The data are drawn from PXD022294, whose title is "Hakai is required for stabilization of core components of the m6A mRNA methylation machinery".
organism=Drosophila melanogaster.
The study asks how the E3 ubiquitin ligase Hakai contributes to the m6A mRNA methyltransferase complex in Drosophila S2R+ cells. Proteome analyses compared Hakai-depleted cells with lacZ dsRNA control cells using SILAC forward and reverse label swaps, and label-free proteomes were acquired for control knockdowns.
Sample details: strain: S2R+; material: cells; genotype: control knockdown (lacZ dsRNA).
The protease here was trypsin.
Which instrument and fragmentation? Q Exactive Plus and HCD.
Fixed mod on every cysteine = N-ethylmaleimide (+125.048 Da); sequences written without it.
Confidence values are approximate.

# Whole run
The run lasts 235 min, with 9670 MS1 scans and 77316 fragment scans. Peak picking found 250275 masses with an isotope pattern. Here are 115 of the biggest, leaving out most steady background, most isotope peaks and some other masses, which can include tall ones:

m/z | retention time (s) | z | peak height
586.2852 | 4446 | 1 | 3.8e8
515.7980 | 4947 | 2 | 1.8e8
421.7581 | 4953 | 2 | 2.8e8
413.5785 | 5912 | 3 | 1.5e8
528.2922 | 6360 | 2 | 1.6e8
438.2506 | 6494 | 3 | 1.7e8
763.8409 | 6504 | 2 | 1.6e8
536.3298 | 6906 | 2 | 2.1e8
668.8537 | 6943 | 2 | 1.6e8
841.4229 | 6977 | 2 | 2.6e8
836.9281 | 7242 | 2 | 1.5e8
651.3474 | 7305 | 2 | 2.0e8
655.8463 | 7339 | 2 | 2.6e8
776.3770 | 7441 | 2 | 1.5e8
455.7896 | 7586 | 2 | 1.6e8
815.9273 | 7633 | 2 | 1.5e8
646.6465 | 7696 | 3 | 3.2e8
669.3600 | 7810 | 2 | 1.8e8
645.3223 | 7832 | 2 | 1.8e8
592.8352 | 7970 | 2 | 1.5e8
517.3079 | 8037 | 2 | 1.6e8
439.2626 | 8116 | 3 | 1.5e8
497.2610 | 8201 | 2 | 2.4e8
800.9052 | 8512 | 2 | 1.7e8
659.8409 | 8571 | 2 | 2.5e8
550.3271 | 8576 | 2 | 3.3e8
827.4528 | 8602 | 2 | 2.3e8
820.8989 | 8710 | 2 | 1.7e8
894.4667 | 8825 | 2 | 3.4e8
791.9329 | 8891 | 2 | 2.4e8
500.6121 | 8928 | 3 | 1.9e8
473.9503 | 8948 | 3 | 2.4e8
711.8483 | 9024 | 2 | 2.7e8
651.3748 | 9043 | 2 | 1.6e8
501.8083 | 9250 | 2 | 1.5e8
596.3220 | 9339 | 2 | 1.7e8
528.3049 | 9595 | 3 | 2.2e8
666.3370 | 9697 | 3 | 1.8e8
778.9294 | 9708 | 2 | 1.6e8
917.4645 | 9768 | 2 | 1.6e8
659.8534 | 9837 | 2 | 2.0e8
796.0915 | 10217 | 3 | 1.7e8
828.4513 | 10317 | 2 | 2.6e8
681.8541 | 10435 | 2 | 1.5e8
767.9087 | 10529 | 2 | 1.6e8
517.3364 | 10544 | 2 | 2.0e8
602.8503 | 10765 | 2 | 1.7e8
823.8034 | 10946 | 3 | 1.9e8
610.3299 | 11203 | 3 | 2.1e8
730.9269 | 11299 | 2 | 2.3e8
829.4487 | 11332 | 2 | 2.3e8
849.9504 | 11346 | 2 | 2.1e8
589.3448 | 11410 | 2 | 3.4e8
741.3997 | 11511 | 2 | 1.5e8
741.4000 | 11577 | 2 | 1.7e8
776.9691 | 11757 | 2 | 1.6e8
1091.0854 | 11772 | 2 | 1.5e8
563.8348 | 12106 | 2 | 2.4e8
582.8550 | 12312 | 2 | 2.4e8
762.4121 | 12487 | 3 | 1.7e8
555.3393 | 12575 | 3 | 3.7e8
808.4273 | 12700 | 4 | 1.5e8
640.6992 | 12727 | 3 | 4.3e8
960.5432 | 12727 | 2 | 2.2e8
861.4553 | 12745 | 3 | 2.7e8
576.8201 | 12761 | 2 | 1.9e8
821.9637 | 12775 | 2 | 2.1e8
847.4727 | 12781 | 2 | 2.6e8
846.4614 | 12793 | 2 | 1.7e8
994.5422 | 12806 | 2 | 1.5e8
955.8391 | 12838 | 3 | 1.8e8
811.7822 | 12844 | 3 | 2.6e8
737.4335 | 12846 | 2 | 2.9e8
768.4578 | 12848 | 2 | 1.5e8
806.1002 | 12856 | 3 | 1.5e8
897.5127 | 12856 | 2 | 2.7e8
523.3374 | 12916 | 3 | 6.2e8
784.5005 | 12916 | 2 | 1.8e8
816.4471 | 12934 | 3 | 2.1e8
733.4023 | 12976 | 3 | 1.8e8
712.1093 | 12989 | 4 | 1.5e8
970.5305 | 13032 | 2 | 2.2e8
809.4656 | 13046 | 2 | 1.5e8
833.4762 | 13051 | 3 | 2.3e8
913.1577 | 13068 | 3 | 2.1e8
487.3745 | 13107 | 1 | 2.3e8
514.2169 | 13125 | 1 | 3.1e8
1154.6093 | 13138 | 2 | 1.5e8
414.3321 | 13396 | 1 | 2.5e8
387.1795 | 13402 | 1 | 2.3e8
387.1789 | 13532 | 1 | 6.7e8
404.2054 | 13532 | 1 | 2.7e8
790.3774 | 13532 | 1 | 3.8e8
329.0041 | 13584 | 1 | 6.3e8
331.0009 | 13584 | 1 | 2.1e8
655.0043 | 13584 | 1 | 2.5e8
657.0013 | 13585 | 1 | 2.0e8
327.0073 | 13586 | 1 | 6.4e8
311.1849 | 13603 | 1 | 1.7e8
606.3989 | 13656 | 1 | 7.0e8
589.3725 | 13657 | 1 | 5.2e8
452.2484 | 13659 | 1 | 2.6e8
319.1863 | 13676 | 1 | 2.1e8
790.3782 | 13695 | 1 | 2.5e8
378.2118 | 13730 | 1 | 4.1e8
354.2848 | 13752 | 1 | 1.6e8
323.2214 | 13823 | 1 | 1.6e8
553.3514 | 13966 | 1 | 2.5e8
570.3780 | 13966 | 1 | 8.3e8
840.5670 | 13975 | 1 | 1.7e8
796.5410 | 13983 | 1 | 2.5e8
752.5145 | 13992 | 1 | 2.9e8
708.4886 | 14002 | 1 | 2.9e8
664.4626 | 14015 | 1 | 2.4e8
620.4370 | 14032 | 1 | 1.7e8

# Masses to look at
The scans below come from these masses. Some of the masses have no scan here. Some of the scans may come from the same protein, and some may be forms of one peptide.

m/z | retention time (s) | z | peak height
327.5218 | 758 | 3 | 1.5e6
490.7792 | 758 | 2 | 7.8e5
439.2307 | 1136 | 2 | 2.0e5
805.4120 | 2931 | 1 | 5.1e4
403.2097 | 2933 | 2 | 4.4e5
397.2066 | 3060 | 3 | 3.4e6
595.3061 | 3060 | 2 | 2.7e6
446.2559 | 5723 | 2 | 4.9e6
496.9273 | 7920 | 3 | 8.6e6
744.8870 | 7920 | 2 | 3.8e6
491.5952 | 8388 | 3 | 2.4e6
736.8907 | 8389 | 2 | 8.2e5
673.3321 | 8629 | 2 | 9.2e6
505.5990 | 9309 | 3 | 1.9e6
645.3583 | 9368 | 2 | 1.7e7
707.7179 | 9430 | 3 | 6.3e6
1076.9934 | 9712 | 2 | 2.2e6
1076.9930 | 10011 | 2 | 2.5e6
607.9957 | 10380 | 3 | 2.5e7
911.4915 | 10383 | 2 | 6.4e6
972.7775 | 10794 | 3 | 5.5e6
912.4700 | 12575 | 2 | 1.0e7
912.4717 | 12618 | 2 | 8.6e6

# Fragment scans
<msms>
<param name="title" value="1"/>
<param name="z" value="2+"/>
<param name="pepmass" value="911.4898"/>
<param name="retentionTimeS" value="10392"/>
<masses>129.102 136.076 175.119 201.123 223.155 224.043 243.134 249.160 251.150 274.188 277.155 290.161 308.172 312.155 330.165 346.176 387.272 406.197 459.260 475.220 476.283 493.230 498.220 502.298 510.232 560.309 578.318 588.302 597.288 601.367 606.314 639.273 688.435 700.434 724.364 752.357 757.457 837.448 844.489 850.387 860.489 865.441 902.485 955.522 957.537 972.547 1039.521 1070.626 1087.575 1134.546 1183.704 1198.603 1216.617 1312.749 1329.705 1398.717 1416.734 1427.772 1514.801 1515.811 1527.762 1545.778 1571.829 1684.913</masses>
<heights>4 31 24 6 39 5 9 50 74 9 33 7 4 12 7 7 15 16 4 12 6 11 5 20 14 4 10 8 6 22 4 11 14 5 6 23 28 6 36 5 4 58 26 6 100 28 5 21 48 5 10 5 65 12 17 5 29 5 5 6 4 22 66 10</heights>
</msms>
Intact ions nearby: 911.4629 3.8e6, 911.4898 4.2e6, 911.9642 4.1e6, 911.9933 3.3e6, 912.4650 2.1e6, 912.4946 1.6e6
Peptide call: HLGSDELLPGDLVSITR
Chance of being right: 99%
Source protein: BcDNA.GH06032 (BcDNA.GH06032, Q9Y139)
Annotation: 957.537 [y9]; 251.150 [b2]; 1571.829 [y15]; 865.441 [b8]; 223.155 [a2]; 902.485 [precursor-H2O^2]; 175.119 [y1]; 752.357 [b7]; 1070.626 [y10]; 510.232 [b5]; 688.435 [y6]; 1312.749 [y12]; 639.273 [b6]; 1684.913 [y16]; 1183.704 [y11]; 243.134 [internal EL]; 290.161 [b3-H2O]; 837.448 [a8]; 476.283 [y4]; 201.123 [internal SI]; 1515.811 [y14+i]; 724.364 [a7]; 1427.772 [y13]; 1514.801 [y14]; 1134.546 [b11]; 308.172 [b3]; 459.260 [y4-NH3]; 860.489 [y8]
Further peaks fit a co-eluting peptide: YLESLEDQSGVVDLVR/2 at m/z 911.46, with 274.188 [y2]; 277.155 [b2]; 387.272 [y3]; 406.197 [b3]; 493.230 [b4]; 502.298 [y4]; 601.367 [y5]; 606.314 [b5]; 700.434 [y6]; 757.457 [y7]; 844.489 [y8]; 850.387 [b7]; 972.547 [y9]; 1087.575 [y10]; 1216.617 [y11]; 1329.705 [y12]; 1416.734 [y13]; 1545.778 [y14]

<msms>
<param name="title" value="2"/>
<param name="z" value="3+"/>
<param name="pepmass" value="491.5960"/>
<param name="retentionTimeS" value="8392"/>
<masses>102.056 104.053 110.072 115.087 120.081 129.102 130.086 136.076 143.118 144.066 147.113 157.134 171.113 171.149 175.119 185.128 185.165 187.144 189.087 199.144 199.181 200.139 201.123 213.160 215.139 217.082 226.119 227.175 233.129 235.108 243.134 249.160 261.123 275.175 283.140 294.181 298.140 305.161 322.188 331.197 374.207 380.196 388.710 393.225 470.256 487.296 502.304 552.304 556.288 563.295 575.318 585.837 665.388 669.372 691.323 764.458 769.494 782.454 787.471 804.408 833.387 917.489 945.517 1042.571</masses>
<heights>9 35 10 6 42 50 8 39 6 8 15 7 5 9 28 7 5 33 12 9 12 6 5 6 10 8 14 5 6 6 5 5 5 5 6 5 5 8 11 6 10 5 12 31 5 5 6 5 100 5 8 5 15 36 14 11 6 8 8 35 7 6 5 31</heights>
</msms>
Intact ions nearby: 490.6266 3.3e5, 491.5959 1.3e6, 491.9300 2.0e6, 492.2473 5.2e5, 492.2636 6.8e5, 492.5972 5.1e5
Peptide call: MGNKPYLIYAFR
Chance of being right: 99%
Source protein: BcDNA.GH06032 (BcDNA.GH06032, Q9Y139)
Annotation: 556.288 [y4]; 120.081 [immonium F]; 136.076 [immonium Y]; 669.372 [y5]; 804.408 [b7]; 104.053 [immonium M]; 393.225 [y3]; 1042.571 [y8]; 175.119 [y1]; 691.323 [b6]; 199.181 [internal LI-CO]; 322.188 [y2]; 374.207 [internal PYL]; 305.161 [y2-NH3]; 782.454 [y6]; 917.489 [b8]; 502.304 [internal KPYL]; 233.129 [internal PY-CO]; 235.108 [internal YA]; 227.175 [internal LI]; 945.517 [y7]; 261.123 [internal PY]; 585.837 [y9^2]

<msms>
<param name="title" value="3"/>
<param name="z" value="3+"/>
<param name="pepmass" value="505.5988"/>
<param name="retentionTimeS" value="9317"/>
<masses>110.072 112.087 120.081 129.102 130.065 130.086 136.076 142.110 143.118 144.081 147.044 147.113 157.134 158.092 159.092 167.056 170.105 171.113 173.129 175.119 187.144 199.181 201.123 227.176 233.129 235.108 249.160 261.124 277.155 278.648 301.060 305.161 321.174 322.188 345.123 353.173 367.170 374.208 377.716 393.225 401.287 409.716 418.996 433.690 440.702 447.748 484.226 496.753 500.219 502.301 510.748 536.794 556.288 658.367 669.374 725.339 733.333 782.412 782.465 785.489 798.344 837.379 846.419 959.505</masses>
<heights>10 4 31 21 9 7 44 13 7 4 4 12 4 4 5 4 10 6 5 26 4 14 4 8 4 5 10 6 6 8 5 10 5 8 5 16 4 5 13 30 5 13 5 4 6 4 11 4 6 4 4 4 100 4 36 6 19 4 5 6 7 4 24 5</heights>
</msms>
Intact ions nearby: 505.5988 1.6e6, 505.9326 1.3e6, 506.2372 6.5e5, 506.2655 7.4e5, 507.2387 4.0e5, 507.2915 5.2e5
Against scan 2, the neutral mass is about 42.01 Da heavier. Shared peaks include that scan's y1, y2, y3, y4 and y5. Moved by the same mass: scan 2's b6 to 733.333, b7 to 846.419, b8 to 959.505.
Peptide call: [Acetyl]-MGNKPYLIYAFR
Chance of being right: 75%
Source protein: BcDNA.GH06032 (BcDNA.GH06032, Q9Y139), if the peptide is right
Annotation: 556.288 [y4]; 136.076 [immonium Y]; 669.374 [y5]; 120.081 [immonium F]; 393.225 [y3]; 175.119 [y1]; 846.419 [b7]; 733.333 [b6]; 199.181 [internal LI-CO]; 249.160 [internal YL-CO]; 305.161 [y2-NH3]; 227.176 [internal LI]; 322.188 [y2]; 278.648 [y4^2]; 261.124 [internal PY]; 277.155 [internal YL]; 345.123 [b3]; 959.505 [b8]; 374.208 [internal PYL]; 235.108 [internal YA]; 367.170 [b6^2]; 112.087 [immonium R-NH3]; 158.092 [y1-NH3]; 502.301 [internal KPYL]; 233.129 [internal PY-CO]

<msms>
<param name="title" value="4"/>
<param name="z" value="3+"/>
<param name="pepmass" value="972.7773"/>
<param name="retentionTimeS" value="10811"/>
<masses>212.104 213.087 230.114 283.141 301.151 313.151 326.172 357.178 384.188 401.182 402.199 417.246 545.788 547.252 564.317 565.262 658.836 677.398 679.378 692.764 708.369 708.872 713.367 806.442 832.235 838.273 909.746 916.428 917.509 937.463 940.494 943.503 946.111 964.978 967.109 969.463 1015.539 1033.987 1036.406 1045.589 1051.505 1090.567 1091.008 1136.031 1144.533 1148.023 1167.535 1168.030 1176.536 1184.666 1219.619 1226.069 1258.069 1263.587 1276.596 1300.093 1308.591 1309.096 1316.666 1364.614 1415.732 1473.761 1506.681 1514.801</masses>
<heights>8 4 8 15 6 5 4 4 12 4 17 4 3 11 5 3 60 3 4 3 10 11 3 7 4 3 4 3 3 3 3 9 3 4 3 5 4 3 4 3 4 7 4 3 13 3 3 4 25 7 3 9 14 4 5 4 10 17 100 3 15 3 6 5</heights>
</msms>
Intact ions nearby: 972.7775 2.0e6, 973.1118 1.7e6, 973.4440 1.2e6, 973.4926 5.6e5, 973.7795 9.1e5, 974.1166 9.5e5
Peptide call: ATQTYGNNEM[Oxidation]EM[Oxidation]VVPEFHELFIER
Chance of being right: 99%
Source protein: BcDNA.GH06032 (BcDNA.GH06032, Q9Y139)
Annotation: 1316.666 [y10]; 658.836 [y10^2]; 1176.536 [y19^2]; 1309.096 [y21^2+i]; 402.199 [b4]; 1415.732 [y11]; 283.141 [b3-H2O]; 1258.069 [y20^2]; 1144.533 [y19-CH4SO^2]; 384.188 [b4-H2O]; 547.252 [b5-H2O]; 708.872 [y11^2+i]; 1308.591 [y21^2]; 708.369 [y11^2]; 1226.069 [y20-CH4SO^2]; 943.503 [y7]; 212.104 [internal TQ-H2O]; 230.114 [internal TQ]; 1090.567 [y8]; 806.442 [y6]; 301.151 [b3]; 564.317 [y4]; 969.463 [y15^2]; 1276.596 [y21-CH4SO^2]; 1514.801 [y12]; 1091.008 [y17^2]; 1168.030 [y19-NH3^2]; 326.172 [internal VPE]; 417.246 [y3]; 967.109 [precursor-NH3^3]; 1148.023 [y18^2]; 565.262 [b5]; 677.398 [y5]; 545.788 [y8^2]; 937.463 [y15-CH4SO^2]; 1167.535 [y19-H2O^2]; 1033.987 [y16^2]; 1219.619 [y9]

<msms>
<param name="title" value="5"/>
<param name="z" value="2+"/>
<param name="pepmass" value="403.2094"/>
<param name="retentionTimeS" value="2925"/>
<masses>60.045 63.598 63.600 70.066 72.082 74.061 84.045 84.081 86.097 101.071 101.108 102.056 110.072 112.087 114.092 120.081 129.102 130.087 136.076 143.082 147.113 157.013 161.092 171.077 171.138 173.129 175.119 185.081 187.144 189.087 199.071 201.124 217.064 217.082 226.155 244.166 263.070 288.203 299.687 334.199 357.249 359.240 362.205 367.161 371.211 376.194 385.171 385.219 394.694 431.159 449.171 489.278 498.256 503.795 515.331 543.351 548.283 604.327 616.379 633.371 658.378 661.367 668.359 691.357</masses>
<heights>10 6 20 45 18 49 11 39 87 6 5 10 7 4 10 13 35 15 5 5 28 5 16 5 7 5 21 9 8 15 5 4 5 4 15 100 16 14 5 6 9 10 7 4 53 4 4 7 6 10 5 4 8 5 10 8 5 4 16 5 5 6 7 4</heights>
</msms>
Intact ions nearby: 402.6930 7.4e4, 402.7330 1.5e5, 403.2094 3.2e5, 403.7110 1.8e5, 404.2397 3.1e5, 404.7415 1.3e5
Peptide call: M[Oxidation]DSVIPK
Chance of being right: 99%
Source protein: BcDNA.GH06032 (BcDNA.GH06032, Q9Y139)
Annotation: 244.166 [y2]; 86.097 [immonium L/I]; 371.211 [precursor-CH4SO^2]; 70.066 [immonium P]; 84.081 [immonium K-NH3]; 129.102 [y1-H2O]; 147.113 [y1]; 72.082 [immonium V]; 263.070 [b2]; 130.087 [y1-NH3]; 226.155 [y2-H2O]; 60.045 [immonium S]; 431.159 [b4-H2O]; 357.249 [y3]; 543.351 [y5]; 498.256 [b5-CH4SO]; 394.694 [precursor-NH3^2]; 101.108 [immonium K]; 658.378 [y6]; 199.071 [b2-CH4SO]; 449.171 [b4]; 385.171 [b4-CH4SO]

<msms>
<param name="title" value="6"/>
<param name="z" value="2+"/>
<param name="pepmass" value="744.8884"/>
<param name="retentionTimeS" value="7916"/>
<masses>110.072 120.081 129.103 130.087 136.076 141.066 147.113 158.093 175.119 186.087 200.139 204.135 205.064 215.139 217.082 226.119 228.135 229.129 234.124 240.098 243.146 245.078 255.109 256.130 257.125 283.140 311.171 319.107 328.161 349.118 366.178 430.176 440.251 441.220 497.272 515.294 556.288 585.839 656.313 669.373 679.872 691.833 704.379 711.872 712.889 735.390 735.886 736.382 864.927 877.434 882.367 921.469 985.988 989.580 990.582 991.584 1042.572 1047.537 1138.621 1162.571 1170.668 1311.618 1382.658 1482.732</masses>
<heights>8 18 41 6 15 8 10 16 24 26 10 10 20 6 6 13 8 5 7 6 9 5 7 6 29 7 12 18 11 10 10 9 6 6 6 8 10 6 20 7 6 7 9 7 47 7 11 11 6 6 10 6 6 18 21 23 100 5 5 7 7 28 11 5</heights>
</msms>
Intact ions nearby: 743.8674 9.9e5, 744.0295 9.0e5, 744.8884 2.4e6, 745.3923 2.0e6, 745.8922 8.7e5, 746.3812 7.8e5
Against scan 2, this peptide measures about 16.00 Da heavier. The peaks in common include that scan's y1, y4, y5, y8 and y9^2.
Peptide call: M[Oxidation]GNKPYLIYAFR
Chance of being right: 99%
Source protein: BcDNA.GH06032 (BcDNA.GH06032, Q9Y139)
Annotation: 1042.572 [y8]; 712.889 [precursor-CH4SO^2]; 175.119 [y1]; 205.064 [b2]; 120.081 [immonium F]; 319.107 [b3]; 158.093 [y1-NH3]; 136.076 [immonium Y]; 736.382 [precursor-H2O^2+i]; 735.886 [precursor-H2O^2]; 556.288 [y4]; 430.176 [b4-NH3]; 141.066 [b2-CH4SO]; 669.373 [y5]; 1170.668 [y9]; 255.109 [b3-CH4SO]; 585.839 [y9^2]

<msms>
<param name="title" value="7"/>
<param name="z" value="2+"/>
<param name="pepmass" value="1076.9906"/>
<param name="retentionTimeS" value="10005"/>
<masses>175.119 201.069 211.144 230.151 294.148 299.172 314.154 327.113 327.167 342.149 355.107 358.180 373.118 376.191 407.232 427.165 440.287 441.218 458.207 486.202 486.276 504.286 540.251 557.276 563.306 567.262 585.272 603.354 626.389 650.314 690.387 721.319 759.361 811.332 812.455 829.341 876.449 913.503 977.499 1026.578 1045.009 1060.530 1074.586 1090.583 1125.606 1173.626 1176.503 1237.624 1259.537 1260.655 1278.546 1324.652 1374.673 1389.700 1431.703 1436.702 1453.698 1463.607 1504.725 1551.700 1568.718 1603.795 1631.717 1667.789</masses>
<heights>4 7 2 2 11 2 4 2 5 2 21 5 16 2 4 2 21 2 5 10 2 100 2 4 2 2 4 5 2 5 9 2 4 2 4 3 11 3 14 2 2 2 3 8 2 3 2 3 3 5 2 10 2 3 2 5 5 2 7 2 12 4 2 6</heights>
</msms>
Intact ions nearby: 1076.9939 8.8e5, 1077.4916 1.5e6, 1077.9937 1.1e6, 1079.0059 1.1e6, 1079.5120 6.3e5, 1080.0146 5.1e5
Peptide call: GSCIVDESM[Oxidation]LTGESVPLM[Oxidation]K
Chance of being right: 99%
Source protein: BcDNA.GH06032 (BcDNA.GH06032, Q9Y139)
Annotation: 504.286 [y4]; 440.287 [y4-CH4SO]; 355.107 [b3-H2O]; 373.118 [b3]; 977.499 [y9]; 1568.718 [y14]; 294.148 [y2]; 876.449 [y8]; 1324.652 [y12]; 486.202 [b4]; 690.387 [y6]; 1090.583 [y10]; 1504.725 [y14-CH4SO]; 1667.789 [y15]; 1453.698 [y13]; 1260.655 [y12-CH4SO]; 603.354 [y5]; 458.207 [a4]; 358.180 [internal PLM[Oxidation]]; 557.276 [a5]; 585.272 [b5]; 314.154 [internal CI-CO]; 812.455 [y8-CH4SO]; 407.232 [y3]; 1603.795 [y15-CH4SO]; 1237.624 [y11]; 829.341 [b7]; 1389.700 [y13-CH4SO]; 913.503 [y9-CH4SO]; 1173.626 [y11-CH4SO]; 1259.537 [b11-H2O]; 230.151 [y2-CH4SO]; 342.149 [internal CI]; 811.332 [b7-H2O]; 211.144 [internal PL]; 626.389 [y6-CH4SO]; 567.262 [b5-H2O]; 1026.578 [y10-CH4SO]; 1463.607 [b13]; 1176.503 [b10]; 1551.700 [y14-NH3]; 441.218 [internal CIV]; 486.276 [y4-H2O]

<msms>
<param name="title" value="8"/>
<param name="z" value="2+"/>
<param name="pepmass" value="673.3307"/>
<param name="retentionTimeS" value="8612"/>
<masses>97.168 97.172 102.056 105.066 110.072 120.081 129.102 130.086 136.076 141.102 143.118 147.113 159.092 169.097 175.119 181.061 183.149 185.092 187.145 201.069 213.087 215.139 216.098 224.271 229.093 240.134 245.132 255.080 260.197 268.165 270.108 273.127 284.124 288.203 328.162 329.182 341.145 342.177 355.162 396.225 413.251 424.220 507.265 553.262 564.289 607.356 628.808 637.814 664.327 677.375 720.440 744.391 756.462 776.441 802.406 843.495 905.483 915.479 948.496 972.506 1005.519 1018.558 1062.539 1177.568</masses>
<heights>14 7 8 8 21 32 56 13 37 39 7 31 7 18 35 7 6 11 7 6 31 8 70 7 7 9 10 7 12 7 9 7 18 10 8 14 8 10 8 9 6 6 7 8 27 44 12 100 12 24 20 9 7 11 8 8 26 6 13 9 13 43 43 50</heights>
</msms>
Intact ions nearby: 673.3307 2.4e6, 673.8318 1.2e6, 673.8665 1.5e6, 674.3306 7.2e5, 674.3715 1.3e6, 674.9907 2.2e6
Peptide call: APDGGCIGYVIR
Chance of being right: 99%
Source protein: BcDNA.GH06032 (BcDNA.GH06032, Q9Y139)
Annotation: 637.814 [y11^2]; 1177.568 [y10]; 607.356 [y5]; 1062.539 [y9]; 141.102 [a2]; 136.076 [immonium Y]; 175.119 [y1]; 213.087 [internal PD]; 720.440 [y6]; 169.097 [b2]; 284.124 [b3]; 1005.519 [y8]; 948.496 [y7]; 664.327 [precursor-H2O^2]; 628.808 [y11-H2O^2]; 185.092 [internal PD-CO]; 288.203 [y2]; 270.108 [internal PDG]; 341.145 [b4]
Further peaks fit a co-eluting peptide: VGGNIEVLGFNAR/2 at m/z 673.36, with 328.162 [b4]; 507.265 [y4]; 564.289 [y5]; 677.375 [y6]; 776.441 [y7]; 905.483 [y8]

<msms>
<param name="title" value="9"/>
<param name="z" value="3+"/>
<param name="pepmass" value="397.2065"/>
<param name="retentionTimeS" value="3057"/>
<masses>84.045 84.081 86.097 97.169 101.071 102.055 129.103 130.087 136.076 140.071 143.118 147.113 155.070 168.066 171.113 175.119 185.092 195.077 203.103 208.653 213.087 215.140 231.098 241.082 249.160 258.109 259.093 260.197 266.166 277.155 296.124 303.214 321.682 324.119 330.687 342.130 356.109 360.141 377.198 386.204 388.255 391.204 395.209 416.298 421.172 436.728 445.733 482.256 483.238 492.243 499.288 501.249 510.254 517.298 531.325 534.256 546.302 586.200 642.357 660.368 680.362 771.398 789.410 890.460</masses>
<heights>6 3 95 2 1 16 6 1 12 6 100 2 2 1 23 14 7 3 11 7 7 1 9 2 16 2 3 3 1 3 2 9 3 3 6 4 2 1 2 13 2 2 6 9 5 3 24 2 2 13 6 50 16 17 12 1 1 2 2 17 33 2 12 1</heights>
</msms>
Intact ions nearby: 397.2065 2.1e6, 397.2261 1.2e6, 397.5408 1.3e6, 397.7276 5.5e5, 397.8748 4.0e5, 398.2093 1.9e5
Peptide call: GLETEEDIKR
Chance of being right: 99%
Source protein: BcDNA.GH06032 (BcDNA.GH06032, Q9Y139)
Annotation: 143.118 [a2]; 86.097 [immonium L/I]; 501.249 [y8-H2O^2]; 445.733 [y7^2]; 171.113 [b2]; 660.368 [y5]; 102.055 [immonium E]; 510.254 [y8^2]; 175.119 [y1]; 386.204 [y6-H2O^2]; 531.325 [y4]; 789.410 [y6]; 203.103 [internal ET-CO]; 303.214 [y2]; 231.098 [internal ET]; 416.298 [y3]; 213.087 [internal ET-H2O]; 208.653 [y3^2]; 84.045 [immonium E-H2O]; 395.209 [y6^2]; 330.687 [y5^2]; 342.130 [internal ETE-H2O]; 321.682 [y5-H2O^2]; 436.728 [y7-H2O^2]; 259.093 [internal EE]; 84.081 [immonium K-NH3]; 241.082 [internal EE-H2O]; 771.398 [y6-H2O]; 391.204 [precursor-H2O^3]; 642.357 [y5-H2O]; 360.141 [internal ETE]; 266.166 [y4^2]; 890.460 [y7]

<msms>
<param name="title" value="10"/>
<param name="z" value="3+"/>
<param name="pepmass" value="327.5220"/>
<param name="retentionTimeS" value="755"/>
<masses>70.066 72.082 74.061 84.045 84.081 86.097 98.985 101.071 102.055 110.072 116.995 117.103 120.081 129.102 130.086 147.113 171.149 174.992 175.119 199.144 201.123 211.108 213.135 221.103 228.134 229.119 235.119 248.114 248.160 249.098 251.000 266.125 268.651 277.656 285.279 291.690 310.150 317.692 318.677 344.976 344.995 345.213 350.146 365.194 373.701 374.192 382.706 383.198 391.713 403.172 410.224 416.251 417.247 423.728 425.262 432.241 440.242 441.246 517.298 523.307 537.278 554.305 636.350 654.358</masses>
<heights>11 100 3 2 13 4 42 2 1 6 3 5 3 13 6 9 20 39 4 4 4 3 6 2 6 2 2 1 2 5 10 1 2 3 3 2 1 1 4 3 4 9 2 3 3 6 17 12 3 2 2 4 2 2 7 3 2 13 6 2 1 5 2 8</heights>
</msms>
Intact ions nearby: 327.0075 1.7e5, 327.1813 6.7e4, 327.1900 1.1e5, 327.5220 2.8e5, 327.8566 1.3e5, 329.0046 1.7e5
Peptide call: VVQHTAPTK
Chance of being right: 99%
Source protein: BcDNA.GH06032 (BcDNA.GH06032, Q9Y139)
Annotation: 72.082 [immonium V]; 171.149 [a2]; 382.706 [y7-H2O^2]; 441.246 [y8^2]; 129.102 [y1-H2O]; 84.081 [immonium K-NH3]; 383.198 [y7-NH3^2]; 70.066 [immonium P]; 147.113 [y1]; 345.213 [y3]; 654.358 [y6]; 517.298 [y5]; 110.072 [immonium H]; 228.134 [internal VQ]; 130.086 [y1-NH3]; 318.677 [b6^2]; 416.251 [y4]; 199.144 [b2]; 432.241 [y8-H2O^2]; 74.061 [y1^2]; 365.194 [internal VQH]; 391.713 [y7^2]; 84.045 [immonium Q-NH3]; 248.160 [y2]; 636.350 [b6]; 101.071 [immonium Q]; 266.125 [internal QH]; 310.150 [internal HTA]

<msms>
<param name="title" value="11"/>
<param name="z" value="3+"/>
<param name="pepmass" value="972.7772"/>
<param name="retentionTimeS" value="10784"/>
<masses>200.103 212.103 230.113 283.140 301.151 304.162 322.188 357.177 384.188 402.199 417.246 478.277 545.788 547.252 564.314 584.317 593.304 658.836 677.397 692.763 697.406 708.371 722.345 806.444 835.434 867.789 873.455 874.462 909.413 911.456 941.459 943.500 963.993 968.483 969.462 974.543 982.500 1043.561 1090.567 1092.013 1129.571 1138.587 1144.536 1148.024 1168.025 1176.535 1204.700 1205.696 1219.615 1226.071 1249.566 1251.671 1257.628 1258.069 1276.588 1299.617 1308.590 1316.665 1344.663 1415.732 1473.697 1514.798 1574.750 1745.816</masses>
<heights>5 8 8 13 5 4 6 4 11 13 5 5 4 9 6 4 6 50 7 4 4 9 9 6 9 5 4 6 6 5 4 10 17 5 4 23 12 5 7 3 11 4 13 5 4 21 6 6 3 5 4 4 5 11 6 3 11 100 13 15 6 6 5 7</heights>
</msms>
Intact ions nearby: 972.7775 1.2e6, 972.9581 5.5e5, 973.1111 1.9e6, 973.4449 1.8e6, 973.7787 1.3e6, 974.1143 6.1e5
Same precursor as scan 4 and at about the same time. Shared peaks include scan 4's y11, y11^2, y12, y15^2, y18^2, y19^2, y20^2 and y21^2.
Peptide call: ATQTYGNNEM[Oxidation]EM[Oxidation]VVPEFHELFIER
Chance of being right: 99%
Source protein: BcDNA.GH06032 (BcDNA.GH06032, Q9Y139)
Annotation: 1316.665 [y10]; 658.836 [y10^2]; 1176.535 [y19^2]; 1415.732 [y11]; 1144.536 [y19-CH4SO^2]; 283.140 [b3-H2O]; 402.199 [b4]; 1308.590 [y21^2]; 1258.069 [y20^2]; 384.188 [b4-H2O]; 943.500 [y7]; 708.371 [y11^2]; 547.252 [b5-H2O]; 230.113 [internal TQ]; 212.103 [internal TQ-H2O]; 1090.567 [y8]; 677.397 [y5]; 564.314 [y4]; 1276.588 [y21-CH4SO^2]; 1514.798 [y12]; 806.444 [y6]; 301.151 [b3]; 1226.071 [y20-CH4SO^2]; 417.246 [y3]; 1148.024 [y18^2]; 304.162 [y2]; 545.788 [y8^2]; 1249.566 [y20-NH3^2]; 969.462 [y15^2]; 1219.615 [y9]

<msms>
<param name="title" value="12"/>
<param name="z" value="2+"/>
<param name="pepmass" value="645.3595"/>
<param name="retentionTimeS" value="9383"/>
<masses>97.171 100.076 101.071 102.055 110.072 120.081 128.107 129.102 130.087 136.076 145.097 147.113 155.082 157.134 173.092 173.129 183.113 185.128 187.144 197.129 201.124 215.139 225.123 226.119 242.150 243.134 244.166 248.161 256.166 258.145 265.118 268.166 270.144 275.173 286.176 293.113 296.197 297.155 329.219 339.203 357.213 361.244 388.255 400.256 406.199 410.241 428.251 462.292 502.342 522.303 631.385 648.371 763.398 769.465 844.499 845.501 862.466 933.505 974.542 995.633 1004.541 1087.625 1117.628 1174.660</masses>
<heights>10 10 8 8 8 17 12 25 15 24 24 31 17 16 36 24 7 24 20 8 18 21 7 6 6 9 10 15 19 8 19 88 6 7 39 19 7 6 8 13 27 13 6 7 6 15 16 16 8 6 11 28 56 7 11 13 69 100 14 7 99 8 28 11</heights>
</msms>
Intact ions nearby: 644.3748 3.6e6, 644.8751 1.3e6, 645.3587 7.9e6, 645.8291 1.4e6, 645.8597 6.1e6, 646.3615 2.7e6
Peptide call: ATLAAVDWTLTK
Chance of being right: 99%
Source protein: BcDNA.GH06032 (BcDNA.GH06032, Q9Y139)
Annotation: 933.505 [y8]; 1004.541 [y9]; 268.166 [b3-H2O]; 862.466 [y7]; 763.398 [y6]; 286.176 [b3]; 173.092 [b2]; 147.113 [y1]; 1117.628 [y10]; 648.371 [y5]; 357.213 [b4]; 129.102 [y1-H2O]; 185.128 [internal LA]; 145.097 [a2]; 215.139 [internal TL]; 187.144 [internal TL-CO]; 256.166 [internal LAA]; 155.082 [b2-H2O]; 157.134 [internal LA-CO]; 462.292 [y4]; 428.251 [b5]; 130.087 [y1-NH3]; 410.241 [b5-H2O]; 248.161 [y2]; 361.244 [y3]; 339.203 [b4-H2O]; 197.129 [internal TL-H2O]; 329.219 [a4]; 400.256 [a5]; 242.150 [internal AAV]

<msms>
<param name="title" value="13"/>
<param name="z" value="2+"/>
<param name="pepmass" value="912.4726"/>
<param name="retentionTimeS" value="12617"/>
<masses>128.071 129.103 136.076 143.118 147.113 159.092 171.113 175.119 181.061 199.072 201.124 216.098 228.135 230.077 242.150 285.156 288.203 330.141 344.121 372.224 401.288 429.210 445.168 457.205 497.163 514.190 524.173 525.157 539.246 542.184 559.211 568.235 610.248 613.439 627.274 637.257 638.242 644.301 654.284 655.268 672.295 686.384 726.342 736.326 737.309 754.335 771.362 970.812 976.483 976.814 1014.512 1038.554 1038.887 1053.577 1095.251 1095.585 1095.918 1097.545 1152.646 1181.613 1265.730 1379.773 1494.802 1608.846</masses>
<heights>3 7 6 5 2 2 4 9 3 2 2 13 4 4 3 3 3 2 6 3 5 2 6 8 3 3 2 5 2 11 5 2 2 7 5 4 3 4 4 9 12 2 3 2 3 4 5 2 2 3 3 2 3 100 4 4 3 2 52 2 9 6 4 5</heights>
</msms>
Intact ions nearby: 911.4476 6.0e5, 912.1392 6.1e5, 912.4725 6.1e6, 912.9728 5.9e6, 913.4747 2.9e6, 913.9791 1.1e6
Peptide call: SQNDNIVPCDLVILR
Chance of being right: 99%
Source protein: BcDNA.GH06032 (BcDNA.GH06032, Q9Y139)
Annotation: 1053.577 [y8]; 1152.646 [y9]; 216.098 [b2]; 672.295 [b6]; 542.184 [b5-NH3]; 175.119 [y1]; 655.268 [b6-NH3]; 1265.730 [y10]; 457.205 [internal NDNI]; 613.439 [y5]; 1379.773 [y11]; 445.168 [b4]; 344.121 [internal NDN]; 1608.846 [y13]; 771.362 [b7]; 559.211 [b5]; 401.288 [y3]; 228.135 [internal NI]; 654.284 [b6-H2O]; 754.335 [b7-NH3]; 230.077 [internal ND]; 1494.802 [y12]; 644.301 [a6]; 288.203 [y2]; 199.072 [b2-NH3]; 330.141 [b3]

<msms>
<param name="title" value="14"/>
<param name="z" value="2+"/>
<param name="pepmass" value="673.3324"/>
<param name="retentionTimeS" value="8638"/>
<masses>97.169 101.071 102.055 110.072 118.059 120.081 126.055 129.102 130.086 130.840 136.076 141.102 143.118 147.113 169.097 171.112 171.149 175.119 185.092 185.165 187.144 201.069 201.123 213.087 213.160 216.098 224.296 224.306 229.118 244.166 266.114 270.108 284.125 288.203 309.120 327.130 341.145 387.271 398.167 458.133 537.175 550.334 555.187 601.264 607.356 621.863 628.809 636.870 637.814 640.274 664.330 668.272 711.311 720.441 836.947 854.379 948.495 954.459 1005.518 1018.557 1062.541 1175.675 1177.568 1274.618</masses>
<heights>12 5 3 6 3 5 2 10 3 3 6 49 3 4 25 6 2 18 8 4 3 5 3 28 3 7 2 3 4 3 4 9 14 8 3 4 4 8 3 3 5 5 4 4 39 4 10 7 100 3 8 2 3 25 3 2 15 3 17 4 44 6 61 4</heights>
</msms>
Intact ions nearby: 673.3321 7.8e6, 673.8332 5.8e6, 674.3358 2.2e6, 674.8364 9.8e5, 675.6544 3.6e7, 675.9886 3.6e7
The same precursor as scan 8 and at about the same time. Recurring here: that scan's y2, y5, y6, y7, y8, y9, y10 and y11^2.
Peptide call: APDGGCIGYVIR
Chance of being right: 99%
Source protein: BcDNA.GH06032 (BcDNA.GH06032, Q9Y139)
Annotation: 637.814 [y11^2]; 1177.568 [y10]; 141.102 [a2]; 1062.541 [y9]; 607.356 [y5]; 213.087 [internal PD]; 720.441 [y6]; 169.097 [b2]; 175.119 [y1]; 1005.518 [y8]; 948.495 [y7]; 284.125 [b3]; 628.809 [y11-H2O^2]; 270.108 [internal PDG]; 185.092 [internal PD-CO]; 664.330 [precursor-H2O^2]; 288.203 [y2]; 387.271 [y3]; 136.076 [immonium Y]; 171.112 [internal IG]; 550.334 [y4]; 185.165 [internal VI-CO]; 341.145 [b4]; 327.130 [internal PDGG]; 555.187 [internal PDGGC]; 266.114 [b3-H2O]; 1274.618 [y11]; 143.118 [internal IG-CO]; 398.167 [b5]; 458.133 [internal DGGC]; 213.160 [internal VI]; 668.272 [internal PDGGCI]

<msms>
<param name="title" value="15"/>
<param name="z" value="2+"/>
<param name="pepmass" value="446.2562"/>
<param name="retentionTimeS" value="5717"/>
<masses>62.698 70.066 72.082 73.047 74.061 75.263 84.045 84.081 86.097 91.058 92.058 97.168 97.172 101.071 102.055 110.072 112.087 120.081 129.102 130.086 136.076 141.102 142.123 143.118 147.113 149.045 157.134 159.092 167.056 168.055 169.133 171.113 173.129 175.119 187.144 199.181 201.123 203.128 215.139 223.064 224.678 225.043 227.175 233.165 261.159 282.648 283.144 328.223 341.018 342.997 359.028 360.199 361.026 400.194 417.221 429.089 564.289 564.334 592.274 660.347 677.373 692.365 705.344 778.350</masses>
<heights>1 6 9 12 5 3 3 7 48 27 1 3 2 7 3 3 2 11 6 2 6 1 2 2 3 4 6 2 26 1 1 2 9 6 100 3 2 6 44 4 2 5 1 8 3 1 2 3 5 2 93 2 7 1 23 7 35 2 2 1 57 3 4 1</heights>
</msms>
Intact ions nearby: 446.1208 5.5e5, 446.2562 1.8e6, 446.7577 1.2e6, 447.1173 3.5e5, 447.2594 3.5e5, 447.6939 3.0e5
Peptide call: TILFGANR
Chance of being right: 99%
Source protein: BcDNA.GH06032 (BcDNA.GH06032, Q9Y139)
Annotation: 187.144 [a2]; 677.373 [y6]; 86.097 [immonium L/I]; 215.139 [b2]; 564.289 [y5]; 417.221 [y4]; 120.081 [immonium F]; 233.165 [internal LF-CO]; 175.119 [y1]; 74.061 [a1]; 328.223 [b3]; 261.159 [internal LF]; 199.181 [internal IL-CO]; 112.087 [immonium R-NH3]; 360.199 [y3]; 227.175 [internal IL]; 282.648 [y5^2]; 660.347 [y6-NH3]; 400.194 [y4-NH3]

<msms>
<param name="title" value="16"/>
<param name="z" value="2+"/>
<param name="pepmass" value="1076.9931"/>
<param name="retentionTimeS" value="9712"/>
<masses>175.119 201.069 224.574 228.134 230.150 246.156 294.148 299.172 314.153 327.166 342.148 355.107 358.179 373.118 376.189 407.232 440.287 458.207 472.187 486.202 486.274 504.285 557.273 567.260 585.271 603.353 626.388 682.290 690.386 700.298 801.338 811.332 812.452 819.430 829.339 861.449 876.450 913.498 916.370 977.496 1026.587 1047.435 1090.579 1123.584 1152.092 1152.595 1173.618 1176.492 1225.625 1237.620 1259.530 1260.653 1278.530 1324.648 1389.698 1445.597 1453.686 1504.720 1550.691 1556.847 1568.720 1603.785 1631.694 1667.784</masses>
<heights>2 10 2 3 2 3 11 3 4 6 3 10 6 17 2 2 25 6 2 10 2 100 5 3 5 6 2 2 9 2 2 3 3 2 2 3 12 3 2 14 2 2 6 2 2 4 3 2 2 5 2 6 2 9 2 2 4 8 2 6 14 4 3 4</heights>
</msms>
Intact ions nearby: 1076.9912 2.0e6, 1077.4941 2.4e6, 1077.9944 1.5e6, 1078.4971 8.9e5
Same precursor as scan 7, but 5 min earlier. The peaks in common include that scan's y8, y9, y10, y11, y12, y13, y14 and y15.
Peptide call: GSCIVDESM[Oxidation]LTGESVPLM[Oxidation]K
Chance of being right: 99%
Source protein: BcDNA.GH06032 (BcDNA.GH06032, Q9Y139)
Annotation: 504.285 [y4]; 440.287 [y4-CH4SO]; 373.118 [b3]; 1568.720 [y14]; 977.496 [y9]; 876.450 [y8]; 294.148 [y2]; 355.107 [b3-H2O]; 486.202 [b4]; 1324.648 [y12]; 690.386 [y6]; 1504.720 [y14-CH4SO]; 358.179 [internal PLM[Oxidation]]; 458.207 [a4]; 1260.653 [y12-CH4SO]; 1090.579 [y10]; 603.353 [y5]; 585.271 [b5]; 1237.620 [y11]; 557.273 [a5]; 1603.785 [y15-CH4SO]; 1667.784 [y15]; 1453.686 [y13]; 314.153 [internal CI-CO]; 913.498 [y9-CH4SO]; 812.452 [y8-CH4SO]; 811.332 [b7-H2O]; 1173.618 [y11-CH4SO]; 1631.694 [b15-H2O]; 567.260 [b5-H2O]; 342.148 [internal CI]; 230.150 [y2-CH4SO]; 916.370 [b8]; 682.290 [b6-H2O]; 700.298 [b6]; 1389.698 [y13-CH4SO]; 819.430 [y7]; 1176.492 [b10]; 829.339 [b7]; 407.232 [y3]; 1259.530 [b11-H2O]; 1026.587 [y10-CH4SO]; 486.274 [y4-H2O]; 626.388 [y6-CH4SO]; 1445.597 [b13-H2O]

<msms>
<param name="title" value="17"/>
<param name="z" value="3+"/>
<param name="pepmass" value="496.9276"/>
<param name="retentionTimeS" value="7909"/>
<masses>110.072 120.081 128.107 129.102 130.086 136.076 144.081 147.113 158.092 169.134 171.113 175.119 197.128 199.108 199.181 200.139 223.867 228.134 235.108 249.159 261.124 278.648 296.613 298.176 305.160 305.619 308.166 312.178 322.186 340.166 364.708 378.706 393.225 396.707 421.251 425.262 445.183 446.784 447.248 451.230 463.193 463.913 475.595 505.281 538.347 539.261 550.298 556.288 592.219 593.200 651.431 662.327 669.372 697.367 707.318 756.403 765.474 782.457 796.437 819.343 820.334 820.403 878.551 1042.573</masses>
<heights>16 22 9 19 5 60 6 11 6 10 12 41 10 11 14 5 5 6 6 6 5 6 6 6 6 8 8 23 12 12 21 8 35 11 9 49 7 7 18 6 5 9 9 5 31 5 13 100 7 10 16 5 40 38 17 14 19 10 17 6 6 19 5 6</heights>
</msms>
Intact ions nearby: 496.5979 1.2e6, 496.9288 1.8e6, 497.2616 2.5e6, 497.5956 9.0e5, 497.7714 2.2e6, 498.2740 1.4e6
The same neutral mass as scan 6, at another charge and at about the same time. Shared peaks include scan 6's y1, y4, y5 and y8.
Peptide call: M[Oxidation]GNKPYLIYAFR
Chance of being right: 99%
Source protein: BcDNA.GH06032 (BcDNA.GH06032, Q9Y139)
Annotation: 556.288 [y4]; 136.076 [immonium Y]; 175.119 [y1]; 669.372 [y5]; 393.225 [y3]; 120.081 [immonium F]; 820.403 [b7]; 707.318 [b6]; 756.403 [b7-CH4SO]; 322.186 [y2]; 782.457 [y6]; 475.595 [precursor-CH4SO^3]; 235.108 [internal YA]; 1042.573 [y8]; 305.160 [y2-NH3]; 158.092 [y1-NH3]; 278.648 [y4^2]; 261.124 [internal PY]; 539.261 [y4-NH3]
Further peaks fit a co-eluting peptide: TPVFVFER/2 at m/z 497.77, with 199.108 [b2]; 298.176 [b3]; 451.230 [y3]; 550.298 [y4]; 697.367 [y5]; 796.437 [y6]

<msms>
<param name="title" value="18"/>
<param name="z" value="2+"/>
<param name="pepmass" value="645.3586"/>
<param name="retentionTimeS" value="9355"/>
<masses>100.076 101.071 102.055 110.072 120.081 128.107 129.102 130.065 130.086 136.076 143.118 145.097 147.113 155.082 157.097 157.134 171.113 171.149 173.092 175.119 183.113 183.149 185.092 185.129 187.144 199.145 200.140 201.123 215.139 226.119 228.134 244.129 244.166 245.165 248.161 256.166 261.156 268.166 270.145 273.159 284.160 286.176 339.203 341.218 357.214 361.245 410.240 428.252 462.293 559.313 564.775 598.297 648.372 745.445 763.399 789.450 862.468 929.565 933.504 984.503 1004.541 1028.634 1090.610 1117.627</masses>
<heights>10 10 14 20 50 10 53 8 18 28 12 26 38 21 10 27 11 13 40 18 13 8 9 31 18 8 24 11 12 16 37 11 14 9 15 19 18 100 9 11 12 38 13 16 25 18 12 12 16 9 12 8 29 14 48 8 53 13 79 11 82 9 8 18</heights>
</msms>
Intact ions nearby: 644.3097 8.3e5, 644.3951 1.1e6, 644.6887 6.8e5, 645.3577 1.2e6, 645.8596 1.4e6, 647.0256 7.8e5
Same precursor as scan 12 and at about the same time. Shared peaks include that scan's y3, y4, y5, y6, y7, y8, y9 and y10.
Peptide call: ATLAAVDWTLTK
Chance of being right: 99%
Source protein: BcDNA.GH06032 (BcDNA.GH06032, Q9Y139)
Annotation: 268.166 [b3-H2O]; 1004.541 [y9]; 933.504 [y8]; 862.468 [y7]; 129.102 [y1-H2O]; 763.399 [y6]; 173.092 [b2]; 286.176 [b3]; 147.113 [y1]; 185.129 [internal LA]; 648.372 [y5]; 157.134 [internal LA-CO]; 145.097 [a2]; 357.214 [b4]; 155.082 [b2-H2O]; 256.166 [internal LAA]; 187.144 [internal TL-CO]; 1117.627 [y10]; 130.086 [y1-NH3]; 361.245 [y3]; 462.293 [y4]; 248.161 [y2]; 339.203 [b4-H2O]; 215.139 [internal TL]; 410.240 [b5-H2O]; 428.252 [b5]; 143.118 [internal AV-CO]; 171.113 [internal AV]; 559.313 [y10^2]

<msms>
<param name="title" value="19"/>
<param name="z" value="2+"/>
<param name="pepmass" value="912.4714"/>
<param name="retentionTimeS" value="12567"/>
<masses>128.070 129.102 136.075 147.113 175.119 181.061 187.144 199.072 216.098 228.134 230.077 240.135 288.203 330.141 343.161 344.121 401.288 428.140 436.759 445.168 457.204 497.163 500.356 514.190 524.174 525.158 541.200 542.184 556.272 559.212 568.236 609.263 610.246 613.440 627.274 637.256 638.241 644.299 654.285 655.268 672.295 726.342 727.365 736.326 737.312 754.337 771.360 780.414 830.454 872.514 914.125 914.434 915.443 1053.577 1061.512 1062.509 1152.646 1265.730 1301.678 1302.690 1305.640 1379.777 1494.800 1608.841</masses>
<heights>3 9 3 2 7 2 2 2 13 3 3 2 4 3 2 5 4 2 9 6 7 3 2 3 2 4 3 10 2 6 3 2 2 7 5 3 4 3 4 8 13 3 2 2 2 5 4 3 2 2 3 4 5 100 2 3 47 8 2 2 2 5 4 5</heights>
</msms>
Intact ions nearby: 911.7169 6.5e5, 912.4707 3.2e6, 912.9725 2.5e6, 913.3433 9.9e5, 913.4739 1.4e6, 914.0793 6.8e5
The same precursor as scan 13. Shared peaks include that scan's y3, y5, y8, y9, y10, y11, y12 and y13.
Peptide call: SQNDNIVPCDLVILR
Chance of being right: 99%
Source protein: BcDNA.GH06032 (BcDNA.GH06032, Q9Y139)
Annotation: 1053.577 [y8]; 1152.646 [y9]; 672.295 [b6]; 216.098 [b2]; 542.184 [b5-NH3]; 655.268 [b6-NH3]; 1265.730 [y10]; 175.119 [y1]; 613.440 [y5]; 457.204 [internal NDNI]; 445.168 [b4]; 559.212 [b5]; 1379.777 [y11]; 344.121 [internal NDN]; 754.337 [b7-NH3]; 1608.841 [y13]; 654.285 [b6-H2O]; 771.360 [b7]; 1494.800 [y12]; 288.203 [y2]; 401.288 [y3]; 644.299 [a6]; 230.077 [internal ND]; 228.134 [internal NI]; 330.141 [b3]; 541.200 [b5-H2O]; 199.072 [b2-NH3]; 500.356 [y4]; 343.161 [internal DNI]; 428.140 [b4-NH3]

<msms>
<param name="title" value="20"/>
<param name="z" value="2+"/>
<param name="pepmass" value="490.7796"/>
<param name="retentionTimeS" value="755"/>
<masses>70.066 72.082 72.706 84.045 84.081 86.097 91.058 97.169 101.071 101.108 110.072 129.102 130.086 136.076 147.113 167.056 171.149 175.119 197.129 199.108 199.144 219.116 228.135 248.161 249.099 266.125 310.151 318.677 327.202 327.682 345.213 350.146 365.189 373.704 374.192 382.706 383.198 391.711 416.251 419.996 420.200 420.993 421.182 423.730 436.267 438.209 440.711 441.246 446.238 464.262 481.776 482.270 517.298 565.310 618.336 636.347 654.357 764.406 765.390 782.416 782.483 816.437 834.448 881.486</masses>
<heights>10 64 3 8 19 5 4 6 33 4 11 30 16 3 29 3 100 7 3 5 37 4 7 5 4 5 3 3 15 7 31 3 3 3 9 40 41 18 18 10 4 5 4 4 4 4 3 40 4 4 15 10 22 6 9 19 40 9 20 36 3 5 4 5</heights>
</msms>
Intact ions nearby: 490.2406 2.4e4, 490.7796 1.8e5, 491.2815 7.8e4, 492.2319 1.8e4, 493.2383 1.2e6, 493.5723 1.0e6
Same neutral mass as scan 10, in a different charge state and at about the same time. Shared peaks include that scan's y1, y2, y3, y4, y5, y6, y7^2 and y8^2.
Peptide call: VVQHTAPTK
Chance of being right: 99%
Source protein: BcDNA.GH06032 (BcDNA.GH06032, Q9Y139)
Annotation: 171.149 [a2]; 72.082 [immonium V]; 383.198 [y7-NH3^2]; 441.246 [y8^2]; 382.706 [y7-H2O^2]; 654.357 [y6]; 199.144 [b2]; 782.416 [y7]; 101.071 [immonium Q]; 345.213 [y3]; 129.102 [y1-H2O]; 147.113 [y1]; 517.298 [y5]; 765.390 [y7-NH3]; 84.081 [immonium K-NH3]; 636.347 [b6]; 391.711 [y7^2]; 416.251 [y4]; 130.086 [y1-NH3]; 327.202 [b3]; 481.776 [precursor-H2O^2]; 110.072 [immonium H]; 482.270 [precursor-NH3^2]; 70.066 [immonium P]; 618.336 [b6-H2O]; 764.406 [y7-H2O]; 84.045 [immonium Q-NH3]; 327.682 [y6^2]; 228.135 [internal VQ]; 565.310 [b5]; 248.161 [y2]; 199.108 [internal PT]; 816.437 [b8-H2O]; 881.486 [y8]; 266.125 [internal QH]; 464.262 [b4]; 101.108 [immonium K]; 436.267 [a4]; 834.448 [b8]; 438.209 [internal QHTA]; 318.677 [b6^2]; 310.151 [internal HTA]

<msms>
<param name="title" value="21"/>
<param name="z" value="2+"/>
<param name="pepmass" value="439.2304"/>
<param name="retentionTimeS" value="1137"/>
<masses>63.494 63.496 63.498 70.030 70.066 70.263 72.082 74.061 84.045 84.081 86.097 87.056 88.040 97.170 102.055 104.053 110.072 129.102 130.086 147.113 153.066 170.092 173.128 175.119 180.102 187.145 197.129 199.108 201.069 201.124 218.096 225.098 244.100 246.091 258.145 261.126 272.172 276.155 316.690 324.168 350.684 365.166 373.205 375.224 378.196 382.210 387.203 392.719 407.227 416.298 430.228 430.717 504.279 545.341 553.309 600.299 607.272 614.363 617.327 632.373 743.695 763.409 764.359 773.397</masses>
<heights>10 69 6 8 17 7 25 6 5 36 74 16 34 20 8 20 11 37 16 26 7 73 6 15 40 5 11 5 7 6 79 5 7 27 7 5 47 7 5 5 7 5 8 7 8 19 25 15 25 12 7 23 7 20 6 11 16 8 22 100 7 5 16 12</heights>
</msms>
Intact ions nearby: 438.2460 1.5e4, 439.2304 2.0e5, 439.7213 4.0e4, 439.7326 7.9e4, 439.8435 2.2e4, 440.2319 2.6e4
Peptide call: NMSEIRK
Chance of being right: 99%
Source protein: BcDNA.GH06032 (BcDNA.GH06032, Q9Y139)
Annotation: 632.373 [y5]; 218.096 [a2]; 86.097 [immonium L/I]; 129.102 [y1-H2O]; 84.081 [immonium K-NH3]; 246.091 [b2]; 147.113 [y1]; 430.717 [precursor-NH3^2]; 104.053 [immonium M]; 545.341 [y4]; 382.210 [y6^2]; 130.086 [y1-NH3]; 87.056 [a1]; 416.298 [y3]; 614.363 [y5-H2O]; 373.205 [y6-H2O^2]; 102.055 [immonium E]; 430.228 [precursor-H2O^2]; 316.690 [y5^2]; 84.045 [immonium E-H2O]; 763.409 [y6]

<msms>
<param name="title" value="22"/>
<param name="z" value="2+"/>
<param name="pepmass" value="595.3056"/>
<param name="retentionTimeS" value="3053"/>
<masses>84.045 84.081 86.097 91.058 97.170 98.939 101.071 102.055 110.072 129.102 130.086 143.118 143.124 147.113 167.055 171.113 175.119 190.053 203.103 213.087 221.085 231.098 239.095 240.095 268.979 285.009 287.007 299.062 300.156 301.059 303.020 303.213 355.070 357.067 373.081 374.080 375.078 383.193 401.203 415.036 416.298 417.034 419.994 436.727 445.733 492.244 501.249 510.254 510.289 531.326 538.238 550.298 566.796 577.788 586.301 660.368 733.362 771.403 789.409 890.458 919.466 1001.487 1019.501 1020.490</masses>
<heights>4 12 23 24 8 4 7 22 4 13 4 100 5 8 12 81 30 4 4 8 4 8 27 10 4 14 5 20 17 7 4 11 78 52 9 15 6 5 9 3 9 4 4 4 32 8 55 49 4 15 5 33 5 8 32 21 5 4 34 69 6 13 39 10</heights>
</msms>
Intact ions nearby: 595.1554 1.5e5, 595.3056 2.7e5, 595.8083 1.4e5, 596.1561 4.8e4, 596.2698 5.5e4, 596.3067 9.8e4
The same neutral mass as scan 9, in a different charge state and at about the same time. Shared peaks include scan 9's y2, y3, y4, y5, y6, y7, y7^2 and y8^2.
Peptide call: GLETEEDIKR
Chance of being right: 99%
Source protein: BcDNA.GH06032 (BcDNA.GH06032, Q9Y139)
Annotation: 143.118 [a2]; 171.113 [b2]; 890.458 [y7]; 501.249 [y8-H2O^2]; 510.254 [y8^2]; 1019.501 [y8]; 789.409 [y6]; 445.733 [y7^2]; 586.301 [precursor-H2O^2]; 175.119 [y1]; 86.097 [immonium L/I]; 102.055 [immonium E]; 660.368 [y5]; 300.156 [b3]; 531.326 [y4]; 1001.487 [y8-H2O]; 84.081 [immonium K-NH3]; 303.213 [y2]; 401.203 [b4]; 416.298 [y3]; 213.087 [internal ET-H2O]; 231.098 [internal ET]; 383.193 [b4-H2O]; 566.796 [y9^2]; 84.045 [immonium E-H2O]; 771.403 [y6-H2O]; 203.103 [internal ET-CO]; 436.727 [y7-H2O^2]

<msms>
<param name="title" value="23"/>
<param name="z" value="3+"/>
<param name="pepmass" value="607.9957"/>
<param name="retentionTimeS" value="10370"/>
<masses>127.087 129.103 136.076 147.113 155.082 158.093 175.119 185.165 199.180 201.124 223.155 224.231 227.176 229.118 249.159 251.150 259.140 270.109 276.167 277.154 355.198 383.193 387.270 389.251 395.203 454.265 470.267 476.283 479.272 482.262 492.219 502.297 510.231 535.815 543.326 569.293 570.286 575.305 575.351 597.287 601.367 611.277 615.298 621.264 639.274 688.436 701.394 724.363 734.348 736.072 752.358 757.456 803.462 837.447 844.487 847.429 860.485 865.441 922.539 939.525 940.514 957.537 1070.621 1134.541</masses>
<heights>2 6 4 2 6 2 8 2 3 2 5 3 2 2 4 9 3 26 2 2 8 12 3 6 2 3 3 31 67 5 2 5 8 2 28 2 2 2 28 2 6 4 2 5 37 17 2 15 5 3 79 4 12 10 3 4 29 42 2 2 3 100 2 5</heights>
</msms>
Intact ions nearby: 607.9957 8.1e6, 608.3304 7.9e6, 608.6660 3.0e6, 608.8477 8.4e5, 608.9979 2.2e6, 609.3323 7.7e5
Same neutral mass as scan 1, in a different charge state and at about the same time. Recurring here: scan 1's b8, b11, y1, y4, y6, y8, y9 and y10.
Peptide call: HLGSDELLPGDLVSITR
Chance of being right: 99%
Source protein: BcDNA.GH06032 (BcDNA.GH06032, Q9Y139)
Annotation: 957.537 [y9]; 752.358 [b7]; 479.272 [y9^2]; 865.441 [b8]; 639.274 [b6]; 476.283 [y4]; 860.485 [y8]; 575.351 [y5]; 270.109 [internal PGD]; 688.436 [y6]; 724.363 [a7]; 803.462 [y7]; 383.193 [internal LPGD]; 837.447 [a8]; 251.150 [b2]; 175.119 [y1]; 510.231 [b5]; 389.251 [y3]; 155.082 [internal PG]; 621.264 [b6-H2O]; 734.348 [b7-H2O]; 482.262 [internal PGDLV]; 223.155 [a2]; 1134.541 [b11]; 611.277 [a6]; 847.429 [b8-H2O]; 470.267 [y9-H2O^2]; 940.514 [y9-NH3]; 199.180 [internal LL-CO]; 259.140 [y2-NH3]; 276.167 [y2]; 492.219 [b5-H2O]; 1070.621 [y10]; 127.087 [internal PG-CO]; 535.815 [y10^2]; 939.525 [y9-H2O]; 158.093 [y1-NH3]; 395.203 [b4]; 227.176 [internal LL]; 201.124 [internal SI]; 229.118 [internal DL]; 569.293 [internal PGDLVS]

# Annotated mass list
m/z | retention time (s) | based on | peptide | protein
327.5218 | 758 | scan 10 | VVQHTAPTK | BcDNA.GH06032 (Q9Y139)
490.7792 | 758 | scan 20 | VVQHTAPTK | BcDNA.GH06032 (Q9Y139)
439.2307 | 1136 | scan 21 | NMSEIRK | BcDNA.GH06032 (Q9Y139)
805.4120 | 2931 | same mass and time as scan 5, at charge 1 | M[Oxidation]DSVIPK | BcDNA.GH06032 (Q9Y139)
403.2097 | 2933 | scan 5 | M[Oxidation]DSVIPK | BcDNA.GH06032 (Q9Y139)
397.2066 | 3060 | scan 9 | GLETEEDIKR | BcDNA.GH06032 (Q9Y139)
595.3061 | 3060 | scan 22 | GLETEEDIKR | BcDNA.GH06032 (Q9Y139)
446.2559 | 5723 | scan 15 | TILFGANR | BcDNA.GH06032 (Q9Y139)
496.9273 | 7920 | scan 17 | M[Oxidation]GNKPYLIYAFR | BcDNA.GH06032 (Q9Y139)
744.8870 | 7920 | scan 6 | M[Oxidation]GNKPYLIYAFR | BcDNA.GH06032 (Q9Y139)
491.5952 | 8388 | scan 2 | MGNKPYLIYAFR | BcDNA.GH06032 (Q9Y139)
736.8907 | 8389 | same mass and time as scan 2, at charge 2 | MGNKPYLIYAFR | BcDNA.GH06032 (Q9Y139)
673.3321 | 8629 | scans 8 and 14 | APDGGCIGYVIR | BcDNA.GH06032 (Q9Y139)
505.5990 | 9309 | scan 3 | [Acetyl]-MGNKPYLIYAFR (uncertain) | BcDNA.GH06032 (Q9Y139), if the peptide is right
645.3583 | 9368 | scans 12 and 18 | ATLAAVDWTLTK | BcDNA.GH06032 (Q9Y139)
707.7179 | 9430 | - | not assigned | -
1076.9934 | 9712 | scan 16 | GSCIVDESM[Oxidation]LTGESVPLM[Oxidation]K | BcDNA.GH06032 (Q9Y139)
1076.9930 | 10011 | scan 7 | GSCIVDESM[Oxidation]LTGESVPLM[Oxidation]K | BcDNA.GH06032 (Q9Y139)
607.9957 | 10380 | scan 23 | HLGSDELLPGDLVSITR | BcDNA.GH06032 (Q9Y139)
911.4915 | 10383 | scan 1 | HLGSDELLPGDLVSITR | BcDNA.GH06032 (Q9Y139)
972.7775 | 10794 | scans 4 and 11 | ATQTYGNNEM[Oxidation]EM[Oxidation]VVPEFHELFIER | BcDNA.GH06032 (Q9Y139)
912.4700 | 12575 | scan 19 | SQNDNIVPCDLVILR | BcDNA.GH06032 (Q9Y139)
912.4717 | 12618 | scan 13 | SQNDNIVPCDLVILR | BcDNA.GH06032 (Q9Y139)

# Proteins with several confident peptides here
- Scans 1, 2, 4, 5, 6, 7, 8, 9, 10, 11, 12, 13, 14, 15, 16, 17, 18, 19, 20, 21, 22 and 23: 12 peptides of BcDNA.GH06032 (BcDNA.GH06032, Q9Y139). These scans cover residues 214-247, 293-311, 317-367, 397-405, 410-421, 434-441 and 597-615 of its 1225 residues. Scan 3 may belong here too.